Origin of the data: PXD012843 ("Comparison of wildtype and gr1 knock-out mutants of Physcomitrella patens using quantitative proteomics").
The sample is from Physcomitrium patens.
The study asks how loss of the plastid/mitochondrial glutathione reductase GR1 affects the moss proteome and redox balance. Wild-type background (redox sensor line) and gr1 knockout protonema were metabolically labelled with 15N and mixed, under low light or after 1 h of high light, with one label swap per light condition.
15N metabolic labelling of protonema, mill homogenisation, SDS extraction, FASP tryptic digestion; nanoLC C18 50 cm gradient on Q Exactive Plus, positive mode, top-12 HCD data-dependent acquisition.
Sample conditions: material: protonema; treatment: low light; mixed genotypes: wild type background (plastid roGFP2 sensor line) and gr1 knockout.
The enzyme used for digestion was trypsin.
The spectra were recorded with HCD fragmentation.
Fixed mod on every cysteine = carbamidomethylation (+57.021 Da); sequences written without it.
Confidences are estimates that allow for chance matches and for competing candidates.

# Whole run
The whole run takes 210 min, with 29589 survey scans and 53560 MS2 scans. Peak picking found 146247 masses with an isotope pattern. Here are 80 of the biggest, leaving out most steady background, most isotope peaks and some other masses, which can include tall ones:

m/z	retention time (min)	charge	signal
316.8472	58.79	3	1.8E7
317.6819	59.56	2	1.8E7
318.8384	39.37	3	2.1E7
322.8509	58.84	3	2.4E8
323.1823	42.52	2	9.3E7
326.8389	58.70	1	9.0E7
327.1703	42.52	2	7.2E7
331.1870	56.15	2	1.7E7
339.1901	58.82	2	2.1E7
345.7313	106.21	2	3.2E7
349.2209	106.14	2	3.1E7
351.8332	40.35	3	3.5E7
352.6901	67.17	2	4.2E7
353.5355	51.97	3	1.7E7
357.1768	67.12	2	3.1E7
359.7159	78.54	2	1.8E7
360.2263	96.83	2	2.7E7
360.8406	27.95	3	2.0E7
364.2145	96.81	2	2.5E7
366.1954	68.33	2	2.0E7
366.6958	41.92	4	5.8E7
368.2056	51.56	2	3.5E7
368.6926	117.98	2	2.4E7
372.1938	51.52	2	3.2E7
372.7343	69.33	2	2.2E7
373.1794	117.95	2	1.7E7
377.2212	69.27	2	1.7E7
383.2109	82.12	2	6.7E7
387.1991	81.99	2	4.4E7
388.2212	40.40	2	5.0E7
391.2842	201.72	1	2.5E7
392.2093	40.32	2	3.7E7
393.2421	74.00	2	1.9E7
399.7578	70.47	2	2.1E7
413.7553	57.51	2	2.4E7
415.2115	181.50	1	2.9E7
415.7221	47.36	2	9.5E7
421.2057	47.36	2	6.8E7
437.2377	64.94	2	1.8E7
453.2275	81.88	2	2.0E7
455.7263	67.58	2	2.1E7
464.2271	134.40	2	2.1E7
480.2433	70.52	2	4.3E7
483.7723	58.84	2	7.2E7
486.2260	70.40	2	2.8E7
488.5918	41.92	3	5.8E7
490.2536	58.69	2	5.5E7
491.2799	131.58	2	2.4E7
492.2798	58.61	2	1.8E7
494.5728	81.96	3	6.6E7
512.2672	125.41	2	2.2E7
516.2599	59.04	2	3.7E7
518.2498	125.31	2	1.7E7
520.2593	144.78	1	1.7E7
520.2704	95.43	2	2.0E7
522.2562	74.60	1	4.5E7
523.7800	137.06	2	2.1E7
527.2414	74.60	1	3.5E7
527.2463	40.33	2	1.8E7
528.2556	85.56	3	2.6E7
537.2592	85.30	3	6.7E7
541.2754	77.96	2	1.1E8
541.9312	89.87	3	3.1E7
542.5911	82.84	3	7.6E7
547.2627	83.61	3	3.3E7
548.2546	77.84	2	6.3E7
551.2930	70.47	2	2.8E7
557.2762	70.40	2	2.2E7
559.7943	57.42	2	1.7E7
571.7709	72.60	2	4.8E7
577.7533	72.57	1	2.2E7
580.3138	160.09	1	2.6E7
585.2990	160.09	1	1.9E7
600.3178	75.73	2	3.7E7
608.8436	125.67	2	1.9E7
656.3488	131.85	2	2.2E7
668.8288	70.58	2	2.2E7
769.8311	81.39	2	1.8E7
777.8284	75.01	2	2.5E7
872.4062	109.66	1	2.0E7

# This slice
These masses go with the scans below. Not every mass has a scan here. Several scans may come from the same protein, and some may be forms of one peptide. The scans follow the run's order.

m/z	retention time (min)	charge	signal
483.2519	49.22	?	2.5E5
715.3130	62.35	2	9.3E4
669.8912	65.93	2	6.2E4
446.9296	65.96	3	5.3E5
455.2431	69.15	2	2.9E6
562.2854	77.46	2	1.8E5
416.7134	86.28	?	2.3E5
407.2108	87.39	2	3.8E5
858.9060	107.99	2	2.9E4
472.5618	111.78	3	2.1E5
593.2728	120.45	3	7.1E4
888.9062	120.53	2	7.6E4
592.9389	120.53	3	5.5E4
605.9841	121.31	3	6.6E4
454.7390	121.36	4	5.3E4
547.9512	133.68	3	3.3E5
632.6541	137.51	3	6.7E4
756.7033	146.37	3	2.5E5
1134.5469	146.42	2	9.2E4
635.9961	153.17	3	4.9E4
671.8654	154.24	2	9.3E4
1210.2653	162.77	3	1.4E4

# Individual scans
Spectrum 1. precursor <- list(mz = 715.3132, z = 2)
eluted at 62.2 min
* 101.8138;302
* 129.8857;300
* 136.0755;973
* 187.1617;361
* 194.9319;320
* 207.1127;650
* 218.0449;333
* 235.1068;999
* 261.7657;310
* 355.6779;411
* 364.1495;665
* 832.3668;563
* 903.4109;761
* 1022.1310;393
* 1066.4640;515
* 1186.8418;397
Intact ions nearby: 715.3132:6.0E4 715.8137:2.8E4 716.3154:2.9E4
Fragment assignments: 136.0755 -> immonium Y, 207.1127 -> a2, 235.1068 -> b2, 364.1495 -> b3, 832.3668 -> y8, 903.4109 -> y9, 1066.4640 -> y10
Assignment: YAEYACTGPGANR (prob. 90%)
Protein: Pectinesterase (pme1, A9TIA5)

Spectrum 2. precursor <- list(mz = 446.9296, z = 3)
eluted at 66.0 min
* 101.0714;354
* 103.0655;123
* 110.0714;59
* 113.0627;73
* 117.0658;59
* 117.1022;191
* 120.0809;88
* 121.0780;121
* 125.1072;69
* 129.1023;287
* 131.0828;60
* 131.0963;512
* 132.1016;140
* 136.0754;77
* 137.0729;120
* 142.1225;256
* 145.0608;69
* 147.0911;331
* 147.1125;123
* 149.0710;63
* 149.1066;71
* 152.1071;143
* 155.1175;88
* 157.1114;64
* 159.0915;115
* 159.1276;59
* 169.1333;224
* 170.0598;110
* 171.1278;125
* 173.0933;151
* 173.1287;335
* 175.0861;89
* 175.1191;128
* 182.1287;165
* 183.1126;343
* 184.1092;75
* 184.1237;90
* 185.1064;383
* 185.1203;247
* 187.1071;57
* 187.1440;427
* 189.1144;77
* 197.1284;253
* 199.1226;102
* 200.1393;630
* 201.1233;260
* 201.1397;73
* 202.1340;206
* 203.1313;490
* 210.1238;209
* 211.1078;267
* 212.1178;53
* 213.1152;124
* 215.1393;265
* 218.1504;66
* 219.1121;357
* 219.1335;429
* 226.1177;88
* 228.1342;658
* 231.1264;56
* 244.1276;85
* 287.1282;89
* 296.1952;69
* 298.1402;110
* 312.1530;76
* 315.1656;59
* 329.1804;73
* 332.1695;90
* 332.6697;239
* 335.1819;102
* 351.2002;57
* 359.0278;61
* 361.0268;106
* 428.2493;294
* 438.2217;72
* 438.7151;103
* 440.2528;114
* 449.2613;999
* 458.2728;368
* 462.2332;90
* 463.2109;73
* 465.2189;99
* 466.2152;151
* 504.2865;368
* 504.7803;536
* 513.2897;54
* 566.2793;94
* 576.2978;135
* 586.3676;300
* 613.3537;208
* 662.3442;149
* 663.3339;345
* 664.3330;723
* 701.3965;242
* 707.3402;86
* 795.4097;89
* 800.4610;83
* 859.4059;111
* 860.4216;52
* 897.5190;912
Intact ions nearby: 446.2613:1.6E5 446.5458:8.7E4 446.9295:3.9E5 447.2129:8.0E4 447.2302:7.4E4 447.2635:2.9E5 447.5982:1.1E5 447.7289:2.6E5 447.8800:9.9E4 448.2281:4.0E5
Fragment assignments: 101.0714 -> immonium Q, 175.1191 -> y1, 187.1440 -> a2, 197.1284 -> b2-H2O, 215.1393 -> b2, 296.1952 -> b3-H2O, 312.1530 -> internal PVD, 329.1804 -> internal TVQ, 351.2002 -> y6++, 440.2528 -> y8-H2O++, 449.2613 -> y8++, 458.2728 -> y4, 504.2865 -> y9-H2O++, 504.7803 -> y9-NH3++, 513.2897 -> y9++, 586.3676 -> y5, 613.3537 -> y11++, 701.3965 -> y6, 800.4610 -> y7, 897.5190 -> y8
Assignment: LTVQPVDKPVSR (prob. 99%)
Protein: Eukaryotic translation initiation factor 3 subunit M (LOC112291821, A0A2K1JI98)

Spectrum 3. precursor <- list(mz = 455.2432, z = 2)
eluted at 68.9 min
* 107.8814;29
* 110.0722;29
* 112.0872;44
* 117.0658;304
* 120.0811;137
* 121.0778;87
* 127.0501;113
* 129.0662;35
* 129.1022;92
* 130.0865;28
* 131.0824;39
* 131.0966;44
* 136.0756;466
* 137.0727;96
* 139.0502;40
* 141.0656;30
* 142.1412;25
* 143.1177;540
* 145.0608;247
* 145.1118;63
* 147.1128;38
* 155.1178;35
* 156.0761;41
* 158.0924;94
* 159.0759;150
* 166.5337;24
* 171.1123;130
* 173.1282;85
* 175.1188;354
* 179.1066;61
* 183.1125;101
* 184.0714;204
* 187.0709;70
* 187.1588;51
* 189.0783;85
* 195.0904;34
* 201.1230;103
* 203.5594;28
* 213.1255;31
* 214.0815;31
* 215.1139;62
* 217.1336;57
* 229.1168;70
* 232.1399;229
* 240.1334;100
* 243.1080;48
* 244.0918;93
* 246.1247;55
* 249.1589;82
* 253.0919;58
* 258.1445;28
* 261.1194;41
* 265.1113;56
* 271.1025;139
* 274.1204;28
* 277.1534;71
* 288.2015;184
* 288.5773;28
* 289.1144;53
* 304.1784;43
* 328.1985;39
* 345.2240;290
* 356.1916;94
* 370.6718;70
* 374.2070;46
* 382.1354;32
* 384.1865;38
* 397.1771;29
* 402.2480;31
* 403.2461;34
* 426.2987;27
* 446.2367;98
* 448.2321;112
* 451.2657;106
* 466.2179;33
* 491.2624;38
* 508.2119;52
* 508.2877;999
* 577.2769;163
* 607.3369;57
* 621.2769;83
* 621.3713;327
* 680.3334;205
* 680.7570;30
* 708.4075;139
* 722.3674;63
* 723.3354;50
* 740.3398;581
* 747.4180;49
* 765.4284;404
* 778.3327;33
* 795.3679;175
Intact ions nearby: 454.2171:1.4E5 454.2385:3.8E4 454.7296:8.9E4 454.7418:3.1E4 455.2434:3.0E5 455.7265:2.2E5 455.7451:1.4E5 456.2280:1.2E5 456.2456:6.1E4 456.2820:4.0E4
Fragment assignments: 112.0872 -> immonium R-NH3, 117.0658 -> a2, 127.0501 -> b2-H2O, 136.0756 -> immonium Y, 143.1177 -> internal LG-CO, 145.0608 -> b2, 158.0924 -> y1-NH3, 171.1123 -> internal LG, 173.1282 -> internal SI-CO, 175.1188 -> y1, 183.1125 -> internal SI-H2O, 184.0714 -> b3-H2O, 201.1230 -> internal SI, 215.1139 -> y2-NH3, 232.1399 -> y2, 240.1334 -> internal GSI-H2O, 249.1589 -> internal IY-CO, 258.1445 -> internal GSI, 261.1194 -> a4, 271.1025 -> b4-H2O, 277.1534 -> internal IY, 289.1144 -> b4, 328.1985 -> y3-NH3, 345.2240 -> y3, 374.2070 -> y7-H2O++, 384.1865 -> b5-H2O, 446.2367 -> prec-H2O++, 491.2624 -> y4-NH3, 508.2877 -> y4, 621.3713 -> y5, 708.4075 -> y6, 747.4180 -> y7-H2O, 765.4284 -> y7
Assignment: GSGSIYLGR (prob. 99%)
Protein: Pectinesterase (pme1, A9TIA5)

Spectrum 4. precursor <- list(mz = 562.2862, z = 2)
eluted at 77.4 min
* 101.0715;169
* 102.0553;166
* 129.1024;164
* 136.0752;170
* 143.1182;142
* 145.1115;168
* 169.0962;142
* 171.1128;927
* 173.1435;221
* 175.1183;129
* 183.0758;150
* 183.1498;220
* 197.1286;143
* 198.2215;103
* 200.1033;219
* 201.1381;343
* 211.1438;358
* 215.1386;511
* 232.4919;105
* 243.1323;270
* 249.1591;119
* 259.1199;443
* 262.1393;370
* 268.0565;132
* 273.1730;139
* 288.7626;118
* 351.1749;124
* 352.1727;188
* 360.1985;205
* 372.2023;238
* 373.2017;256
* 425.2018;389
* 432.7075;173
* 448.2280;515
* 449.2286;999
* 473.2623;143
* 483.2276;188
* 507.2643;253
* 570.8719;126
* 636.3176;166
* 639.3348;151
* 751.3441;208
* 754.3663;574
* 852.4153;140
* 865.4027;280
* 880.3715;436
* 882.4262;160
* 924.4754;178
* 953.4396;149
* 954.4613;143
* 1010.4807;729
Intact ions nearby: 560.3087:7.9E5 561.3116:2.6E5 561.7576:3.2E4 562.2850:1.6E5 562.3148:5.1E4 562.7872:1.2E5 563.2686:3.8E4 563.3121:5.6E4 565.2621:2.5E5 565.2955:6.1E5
Fragment assignments: 101.0715 -> immonium Q, 129.1024 -> y1-H2O, 136.0752 -> immonium Y, 143.1182 -> a2, 171.1128 -> b2, 262.1393 -> y2, 425.2018 -> y3, 432.7075 -> y7-H2O++, 639.3348 -> y5, 754.3663 -> y6, 865.4027 -> y7-NH3, 882.4262 -> y7, 1010.4807 -> y9
Assignment: LGAQDTLYDK (prob. 99%)
Protein: Pectinesterase (pme1, A9TIA5)

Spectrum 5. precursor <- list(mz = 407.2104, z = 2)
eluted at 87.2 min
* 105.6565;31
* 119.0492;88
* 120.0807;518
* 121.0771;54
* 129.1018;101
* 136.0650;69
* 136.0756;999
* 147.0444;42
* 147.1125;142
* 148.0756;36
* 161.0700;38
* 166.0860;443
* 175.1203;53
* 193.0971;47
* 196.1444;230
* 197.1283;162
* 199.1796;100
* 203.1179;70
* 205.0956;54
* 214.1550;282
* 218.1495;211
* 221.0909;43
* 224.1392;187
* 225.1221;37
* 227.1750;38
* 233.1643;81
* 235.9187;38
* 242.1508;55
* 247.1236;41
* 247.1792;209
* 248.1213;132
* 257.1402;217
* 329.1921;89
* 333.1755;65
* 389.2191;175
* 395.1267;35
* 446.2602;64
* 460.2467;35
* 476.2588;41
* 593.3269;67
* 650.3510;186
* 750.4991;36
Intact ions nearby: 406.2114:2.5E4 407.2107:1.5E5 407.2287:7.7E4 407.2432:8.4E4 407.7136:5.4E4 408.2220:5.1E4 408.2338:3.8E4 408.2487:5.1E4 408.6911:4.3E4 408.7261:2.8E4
Fragment assignments: 120.0807 -> immonium F, 129.1018 -> y1-H2O, 136.0756 -> immonium Y, 147.1125 -> y1, 193.0971 -> a2, 205.0956 -> internal GF, 218.1495 -> y2, 221.0909 -> b2, 333.1755 -> y3, 446.2602 -> y4, 593.3269 -> y5, 650.3510 -> y6
Assignment: YGFIDAK (prob. 99%)
Protein: Pectinesterase (pme1, A9TIA5)

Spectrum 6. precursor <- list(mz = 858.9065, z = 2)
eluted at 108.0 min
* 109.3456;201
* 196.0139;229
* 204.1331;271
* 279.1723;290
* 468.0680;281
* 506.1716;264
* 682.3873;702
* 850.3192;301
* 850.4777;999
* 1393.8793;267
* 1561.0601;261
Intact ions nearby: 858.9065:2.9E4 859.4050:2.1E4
Fragment assignments: 204.1331 -> y2, 506.1716 -> b4-H2O, 682.3873 -> y8, 850.3192 -> b8-NH3, 850.4777 -> y10
Assignment: DCTFANSAPAPPGGAVGK (prob. 60%)
Protein: Pectinesterase (pme1, A9TIA5), if the peptide is right

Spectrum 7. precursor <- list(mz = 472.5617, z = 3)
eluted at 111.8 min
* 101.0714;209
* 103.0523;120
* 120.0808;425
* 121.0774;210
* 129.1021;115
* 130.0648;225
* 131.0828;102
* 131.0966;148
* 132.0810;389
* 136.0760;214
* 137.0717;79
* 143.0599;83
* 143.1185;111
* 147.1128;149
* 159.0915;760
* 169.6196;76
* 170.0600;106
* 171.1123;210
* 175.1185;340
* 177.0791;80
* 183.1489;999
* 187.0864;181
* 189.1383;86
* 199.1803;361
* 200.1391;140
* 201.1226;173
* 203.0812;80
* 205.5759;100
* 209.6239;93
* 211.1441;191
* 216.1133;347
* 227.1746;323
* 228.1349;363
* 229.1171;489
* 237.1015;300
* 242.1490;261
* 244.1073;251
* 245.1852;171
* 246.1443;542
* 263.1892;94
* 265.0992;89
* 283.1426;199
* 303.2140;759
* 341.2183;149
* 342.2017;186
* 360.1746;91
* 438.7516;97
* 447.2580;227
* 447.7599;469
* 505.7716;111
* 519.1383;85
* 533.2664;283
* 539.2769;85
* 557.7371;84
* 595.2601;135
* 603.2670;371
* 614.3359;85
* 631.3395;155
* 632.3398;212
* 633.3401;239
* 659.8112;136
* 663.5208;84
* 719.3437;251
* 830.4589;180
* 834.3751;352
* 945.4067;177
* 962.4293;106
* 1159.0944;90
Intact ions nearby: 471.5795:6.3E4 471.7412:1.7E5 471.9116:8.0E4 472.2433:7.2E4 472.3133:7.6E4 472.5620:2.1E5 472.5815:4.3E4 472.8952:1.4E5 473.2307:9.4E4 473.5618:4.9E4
Fragment assignments: 101.0714 -> immonium Q, 159.0915 -> immonium W, 175.1185 -> y1, 183.1489 -> a2, 209.6239 -> y3++, 211.1441 -> b2, 303.2140 -> y2, 360.1746 -> y5++, 533.2664 -> y4, 603.2670 -> y9++, 659.8112 -> y10++, 719.3437 -> y5, 834.3751 -> y6, 945.4067 -> y7-NH3, 962.4293 -> y7
Assignment: PIGWQDWDDKR (prob. 99%)
Protein: Pectinesterase (pme1, A9TIA5)

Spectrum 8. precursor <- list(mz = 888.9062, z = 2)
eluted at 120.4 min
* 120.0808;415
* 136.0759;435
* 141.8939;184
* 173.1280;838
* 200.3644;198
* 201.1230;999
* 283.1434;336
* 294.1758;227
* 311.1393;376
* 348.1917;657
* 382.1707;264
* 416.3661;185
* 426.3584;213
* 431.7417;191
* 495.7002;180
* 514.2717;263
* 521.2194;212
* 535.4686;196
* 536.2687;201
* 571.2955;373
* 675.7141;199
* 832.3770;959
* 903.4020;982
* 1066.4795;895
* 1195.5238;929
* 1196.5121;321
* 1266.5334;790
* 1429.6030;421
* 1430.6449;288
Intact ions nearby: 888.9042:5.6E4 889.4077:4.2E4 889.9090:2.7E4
Relative to scan 1, the neutral mass is about 347.19 Da heavier. Recurring here: scan 1's y8, y9 and y10.
Fragment assignments: 120.0808 -> immonium F, 136.0759 -> immonium Y, 173.1280 -> a2, 201.1230 -> b2, 283.1434 -> internal FY-CO, 311.1393 -> internal FY, 348.1917 -> b3, 514.2717 -> y5, 571.2955 -> y6, 832.3770 -> y8, 903.4020 -> y9, 1066.4795 -> y10, 1195.5238 -> y11, 1266.5334 -> y12, 1429.6030 -> y13
Assignment: TVFYAEYACTGPGANR (prob. 99%)
Protein: Pectinesterase (pme1, A9TIA5)

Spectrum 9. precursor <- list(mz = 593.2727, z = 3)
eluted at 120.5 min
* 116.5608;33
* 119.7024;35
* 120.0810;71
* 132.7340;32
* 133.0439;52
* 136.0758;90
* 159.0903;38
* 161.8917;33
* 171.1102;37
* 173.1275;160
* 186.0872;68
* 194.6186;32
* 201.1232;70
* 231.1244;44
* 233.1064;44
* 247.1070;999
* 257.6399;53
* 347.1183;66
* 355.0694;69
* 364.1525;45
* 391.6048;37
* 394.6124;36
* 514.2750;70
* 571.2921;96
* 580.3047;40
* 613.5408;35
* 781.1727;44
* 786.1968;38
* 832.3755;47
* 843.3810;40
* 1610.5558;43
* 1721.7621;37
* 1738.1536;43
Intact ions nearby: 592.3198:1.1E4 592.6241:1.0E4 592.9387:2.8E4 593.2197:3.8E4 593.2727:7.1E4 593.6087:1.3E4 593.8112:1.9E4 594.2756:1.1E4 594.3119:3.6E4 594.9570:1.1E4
Fragment assignments: 120.0810 -> immonium F, 133.0439 -> immonium C(cam), 136.0758 -> immonium Y, 173.1275 -> a2, 201.1232 -> b2, 257.6399 -> y5++, 364.1525 -> internal YAE, 514.2750 -> y5, 571.2921 -> y6, 832.3755 -> y8
Assignment: TVFYAEYACTGPGANR via the M+1 peak (prob. 85%)
Protein: Pectinesterase (pme1, A9TIA5)

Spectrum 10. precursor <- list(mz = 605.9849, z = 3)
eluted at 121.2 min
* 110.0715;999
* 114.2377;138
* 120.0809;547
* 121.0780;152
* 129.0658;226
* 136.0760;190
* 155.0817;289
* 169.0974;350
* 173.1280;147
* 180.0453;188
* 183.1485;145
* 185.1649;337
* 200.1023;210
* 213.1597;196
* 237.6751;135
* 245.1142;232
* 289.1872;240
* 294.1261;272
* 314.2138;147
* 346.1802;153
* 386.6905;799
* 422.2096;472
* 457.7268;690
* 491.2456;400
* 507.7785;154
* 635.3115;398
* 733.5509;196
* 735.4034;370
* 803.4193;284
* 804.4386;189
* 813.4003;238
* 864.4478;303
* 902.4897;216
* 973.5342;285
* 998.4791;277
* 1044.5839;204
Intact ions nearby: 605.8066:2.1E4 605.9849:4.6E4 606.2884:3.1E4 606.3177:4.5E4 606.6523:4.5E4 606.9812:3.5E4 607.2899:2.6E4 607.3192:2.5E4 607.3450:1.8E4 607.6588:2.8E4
Fragment assignments: 110.0715 -> immonium H, 136.0760 -> immonium Y, 386.6905 -> b6++, 422.2096 -> b7++, 457.7268 -> b8++, 635.3115 -> b5, 803.4193 -> y7, 902.4897 -> y8, 973.5342 -> y9, 1044.5839 -> y10
Assignment: RYDSIHAAVEESILGR (prob. 90%)
Protein: Phosphatidic acid phosphatase type 2/haloperoxidase domain-containing protein (LOC112281454, A0A2K1KLR3)

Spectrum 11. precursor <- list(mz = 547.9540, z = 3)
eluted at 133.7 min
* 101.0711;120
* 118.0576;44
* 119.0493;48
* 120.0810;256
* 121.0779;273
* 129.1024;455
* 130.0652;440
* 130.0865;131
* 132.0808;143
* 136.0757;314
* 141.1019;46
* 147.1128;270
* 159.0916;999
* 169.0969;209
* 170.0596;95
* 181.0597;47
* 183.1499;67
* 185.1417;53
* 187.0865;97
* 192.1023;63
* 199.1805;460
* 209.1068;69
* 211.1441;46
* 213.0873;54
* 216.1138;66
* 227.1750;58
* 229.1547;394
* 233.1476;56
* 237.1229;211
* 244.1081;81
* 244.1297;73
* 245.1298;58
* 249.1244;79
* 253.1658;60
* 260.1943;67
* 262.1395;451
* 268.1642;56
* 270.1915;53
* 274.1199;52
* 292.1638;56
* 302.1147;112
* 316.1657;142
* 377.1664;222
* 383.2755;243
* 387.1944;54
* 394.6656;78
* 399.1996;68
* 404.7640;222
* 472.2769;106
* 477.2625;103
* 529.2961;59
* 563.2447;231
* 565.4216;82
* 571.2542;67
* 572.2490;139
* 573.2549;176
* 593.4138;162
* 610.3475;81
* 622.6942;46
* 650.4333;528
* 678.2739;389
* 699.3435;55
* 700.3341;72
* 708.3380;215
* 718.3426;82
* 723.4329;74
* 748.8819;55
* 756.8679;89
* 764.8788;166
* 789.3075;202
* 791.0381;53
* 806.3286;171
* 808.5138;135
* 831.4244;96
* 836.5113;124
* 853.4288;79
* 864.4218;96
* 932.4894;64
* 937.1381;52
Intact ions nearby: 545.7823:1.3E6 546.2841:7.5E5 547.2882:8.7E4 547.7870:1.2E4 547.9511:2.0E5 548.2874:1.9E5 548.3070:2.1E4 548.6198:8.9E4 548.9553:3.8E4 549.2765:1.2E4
Fragment assignments: 101.0711 -> immonium Q, 129.1024 -> y1-H2O, 130.0865 -> y1-NH3, 147.1128 -> y1, 159.0916 -> immonium W, 183.1499 -> internal PI-CO, 199.1805 -> a2, 211.1441 -> internal PI, 216.1138 -> internal GW-CO, 227.1750 -> b2, 244.1081 -> internal GW, 244.1297 -> y2-H2O, 262.1395 -> y2, 268.1642 -> internal PIG, 270.1915 -> internal IR, 274.1199 -> internal DW-CO, 302.1147 -> internal DW, 377.1664 -> y3, 383.2755 -> b3, 394.6656 -> y6-H2O++, 563.2447 -> y4, 565.4216 -> a5, 593.4138 -> b5, 650.4333 -> b6, 678.2739 -> y5, 708.3380 -> y11++, 764.8788 -> y12++, 789.3075 -> y6-NH3, 806.3286 -> y6, 808.5138 -> a7, 836.5113 -> b7
Assignment: IIRPIGWQDWDDK (prob. 99%)
Protein: Pectinesterase (pme1, A9TIA5)

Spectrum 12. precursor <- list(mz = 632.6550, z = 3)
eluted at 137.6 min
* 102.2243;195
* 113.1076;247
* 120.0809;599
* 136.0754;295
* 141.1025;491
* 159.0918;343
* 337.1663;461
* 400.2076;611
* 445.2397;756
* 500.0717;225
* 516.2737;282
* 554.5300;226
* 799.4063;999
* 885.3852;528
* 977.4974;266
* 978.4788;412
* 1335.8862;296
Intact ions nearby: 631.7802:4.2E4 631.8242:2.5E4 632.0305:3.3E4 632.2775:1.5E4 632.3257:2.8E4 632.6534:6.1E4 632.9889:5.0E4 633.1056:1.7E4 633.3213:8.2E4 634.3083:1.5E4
Fragment assignments: 120.0809 -> immonium F, 136.0754 -> immonium Y, 159.0918 -> immonium W, 400.2076 -> y8++, 445.2397 -> y5, 516.2737 -> y6, 799.4063 -> y8, 885.3852 -> b7
Assignment: FQHPDPYIVPWAPGGSK (prob. 90%)
Protein: NADH dehydrogenase [ubiquinone] 1 beta subcomplex subunit 9 (LOC112283487, A0A2K1KGA9)

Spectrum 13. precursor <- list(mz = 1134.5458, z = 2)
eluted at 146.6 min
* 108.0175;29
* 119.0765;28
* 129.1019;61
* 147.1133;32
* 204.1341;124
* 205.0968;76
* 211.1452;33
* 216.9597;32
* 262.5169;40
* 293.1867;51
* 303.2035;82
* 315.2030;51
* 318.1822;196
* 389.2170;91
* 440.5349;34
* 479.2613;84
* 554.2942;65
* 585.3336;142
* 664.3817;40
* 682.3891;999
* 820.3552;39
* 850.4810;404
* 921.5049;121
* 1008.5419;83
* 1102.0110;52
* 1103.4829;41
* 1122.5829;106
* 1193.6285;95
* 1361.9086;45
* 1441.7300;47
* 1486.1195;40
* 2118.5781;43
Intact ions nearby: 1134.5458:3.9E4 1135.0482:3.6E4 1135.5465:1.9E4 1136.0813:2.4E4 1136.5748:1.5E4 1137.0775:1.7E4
Fragment assignments: 129.1019 -> y1-H2O, 147.1133 -> y1, 204.1341 -> y2, 205.0968 -> b2, 303.2035 -> y3, 318.1822 -> b3, 389.2170 -> b4, 479.2613 -> internal PPGGAV, 585.3336 -> y7, 682.3891 -> y8, 850.4810 -> y10, 921.5049 -> y11, 1008.5419 -> y12, 1122.5829 -> y13, 1193.6285 -> y14, 1441.7300 -> y16
Assignment: GFIAYDCTFANSAPAPPGGAVGK (prob. 99%)
Protein: Pectinesterase (pme1, A9TIA5)

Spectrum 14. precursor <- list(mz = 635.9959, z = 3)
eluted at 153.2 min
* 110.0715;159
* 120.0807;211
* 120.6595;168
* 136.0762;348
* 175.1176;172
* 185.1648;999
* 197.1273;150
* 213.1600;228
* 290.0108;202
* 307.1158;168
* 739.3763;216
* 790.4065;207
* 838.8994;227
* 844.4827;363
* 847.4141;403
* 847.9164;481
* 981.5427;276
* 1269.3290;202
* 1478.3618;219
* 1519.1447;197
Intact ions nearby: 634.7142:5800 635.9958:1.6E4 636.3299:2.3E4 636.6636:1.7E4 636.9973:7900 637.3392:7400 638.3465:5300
Fragment assignments: 110.0715 -> immonium H, 120.0807 -> immonium F, 136.0762 -> immonium Y, 175.1176 -> y1, 185.1648 -> a2, 213.1600 -> b2, 739.3763 -> y13++, 838.8994 -> y15-NH3++, 844.4827 -> y8, 847.4141 -> y15++, 847.9164 -> y15++ iso1, 981.5427 -> y9
Assignment: IVDTYGFEHLSAGDLLR (prob. 90%)
Protein: UMP-CMP kinase (LOC112286314, A9TBK1)

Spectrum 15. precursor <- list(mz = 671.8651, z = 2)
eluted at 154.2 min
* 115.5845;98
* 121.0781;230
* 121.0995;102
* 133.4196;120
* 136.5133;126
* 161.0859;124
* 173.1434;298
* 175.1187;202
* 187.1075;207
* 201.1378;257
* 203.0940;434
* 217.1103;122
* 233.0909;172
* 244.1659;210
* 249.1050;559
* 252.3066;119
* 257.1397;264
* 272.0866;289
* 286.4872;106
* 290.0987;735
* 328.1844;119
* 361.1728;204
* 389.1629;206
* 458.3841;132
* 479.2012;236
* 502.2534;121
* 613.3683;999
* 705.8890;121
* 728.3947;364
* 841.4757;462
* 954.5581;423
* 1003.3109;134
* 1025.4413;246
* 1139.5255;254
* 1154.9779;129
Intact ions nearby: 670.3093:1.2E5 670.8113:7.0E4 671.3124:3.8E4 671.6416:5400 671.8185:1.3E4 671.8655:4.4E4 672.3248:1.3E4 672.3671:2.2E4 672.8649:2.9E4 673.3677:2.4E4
Fragment assignments: 175.1187 -> y1, 272.0866 -> b3-H2O, 290.0987 -> b3, 328.1844 -> internal DVL, 361.1728 -> a4, 389.1629 -> b4, 502.2534 -> b5, 613.3683 -> y5, 728.3947 -> y6, 841.4757 -> y7, 954.5581 -> y8
Assignment: SSDVLIDPLLDR (prob. 99%)
Protein: Phosphatidic acid phosphatase type 2/haloperoxidase domain-containing protein (LOC112281454, A0A2K1KLR3)

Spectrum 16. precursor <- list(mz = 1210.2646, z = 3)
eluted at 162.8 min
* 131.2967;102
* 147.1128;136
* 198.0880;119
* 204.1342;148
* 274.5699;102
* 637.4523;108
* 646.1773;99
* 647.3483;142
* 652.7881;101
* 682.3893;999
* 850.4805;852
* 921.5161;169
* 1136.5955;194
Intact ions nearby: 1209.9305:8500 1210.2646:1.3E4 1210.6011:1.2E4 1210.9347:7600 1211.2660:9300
Fragment assignments: 147.1128 -> y1, 204.1342 -> y2, 682.3893 -> y8, 850.4805 -> y10, 921.5161 -> y11
Assignment: AGGTAKSASTAIESKGFIAYDCTFANSAPAPPGGAVGK via the M+1 peak (prob. 55%); else AGGTAKSASTAIESKGFIAYDCTFAN(deam)SAPAPPGGAVGK (prob. 5%)
Deamidation and a 13C precursor both add about 1 Da.
Protein: Pectinesterase (pme1, A9TIA5), if the peptide is right

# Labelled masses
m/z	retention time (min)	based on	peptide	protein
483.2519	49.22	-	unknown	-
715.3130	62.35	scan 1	YAEYACTGPGANR	pme1
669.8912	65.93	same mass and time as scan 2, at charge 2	LTVQPVDKPVSR	Eukaryotic translation initiation factor 3 subunit M (A0A2K1JI98)
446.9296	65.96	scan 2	LTVQPVDKPVSR	Eukaryotic translation initiation factor 3 subunit M (A0A2K1JI98)
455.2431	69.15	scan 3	GSGSIYLGR	pme1
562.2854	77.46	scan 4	LGAQDTLYDK	pme1
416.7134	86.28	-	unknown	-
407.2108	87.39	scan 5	YGFIDAK	pme1
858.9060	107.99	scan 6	DCTFANSAPAPPGGAVGK (uncertain)	pme1, if the peptide is right
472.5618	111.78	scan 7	PIGWQDWDDKR	pme1
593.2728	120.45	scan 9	TVFYAEYACTGPGANR via the M+1 peak	pme1
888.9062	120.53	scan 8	TVFYAEYACTGPGANR	pme1
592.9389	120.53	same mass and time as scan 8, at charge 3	TVFYAEYACTGPGANR	pme1
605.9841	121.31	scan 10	RYDSIHAAVEESILGR	Phosphatidic acid phosphatase type 2/haloperoxidase domain-containing protein (A0A2K1KLR3)
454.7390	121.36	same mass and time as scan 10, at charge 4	RYDSIHAAVEESILGR	Phosphatidic acid phosphatase type 2/haloperoxidase domain-containing protein (A0A2K1KLR3)
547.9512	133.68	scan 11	IIRPIGWQDWDDK	pme1
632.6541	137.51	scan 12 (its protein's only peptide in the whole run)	FQHPDPYIVPWAPGGSK	NADH dehydrogenase [ubiquinone] 1 beta subcomplex subunit 9 (A0A2K1KGA9) (rests on one peptide)
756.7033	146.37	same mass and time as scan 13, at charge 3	GFIAYDCTFANSAPAPPGGAVGK	pme1
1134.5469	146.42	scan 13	GFIAYDCTFANSAPAPPGGAVGK	pme1
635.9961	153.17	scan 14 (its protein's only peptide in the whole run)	IVDTYGFEHLSAGDLLR	UMP-CMP kinase (A9TBK1) (rests on one peptide)
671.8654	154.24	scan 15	SSDVLIDPLLDR	Phosphatidic acid phosphatase type 2/haloperoxidase domain-containing protein (A0A2K1KLR3)
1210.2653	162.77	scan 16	AGGTAKSASTAIESKGFIAYDCTFANSAPAPPGGAVGK via the M+1 peak (uncertain)	pme1, if the peptide is right

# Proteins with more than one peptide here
- Scans 1, 3, 4, 5, 7, 8, 9, 11 and 13: 8 peptides of Pectinesterase (pme1, A9TIA5). These scans cover residues 165-187, 207-216, 280-288, 306-319, 323-338 and 359-365 of its 371 residues. Scans 6 and 16 may belong here too.
- Scans 10 and 15: 2 peptides of Phosphatidic acid phosphatase type 2/haloperoxidase domain-containing protein (LOC112281454, A0A2K1KLR3). These scans cover residues 100-111 and 392-407 of its 471 residues.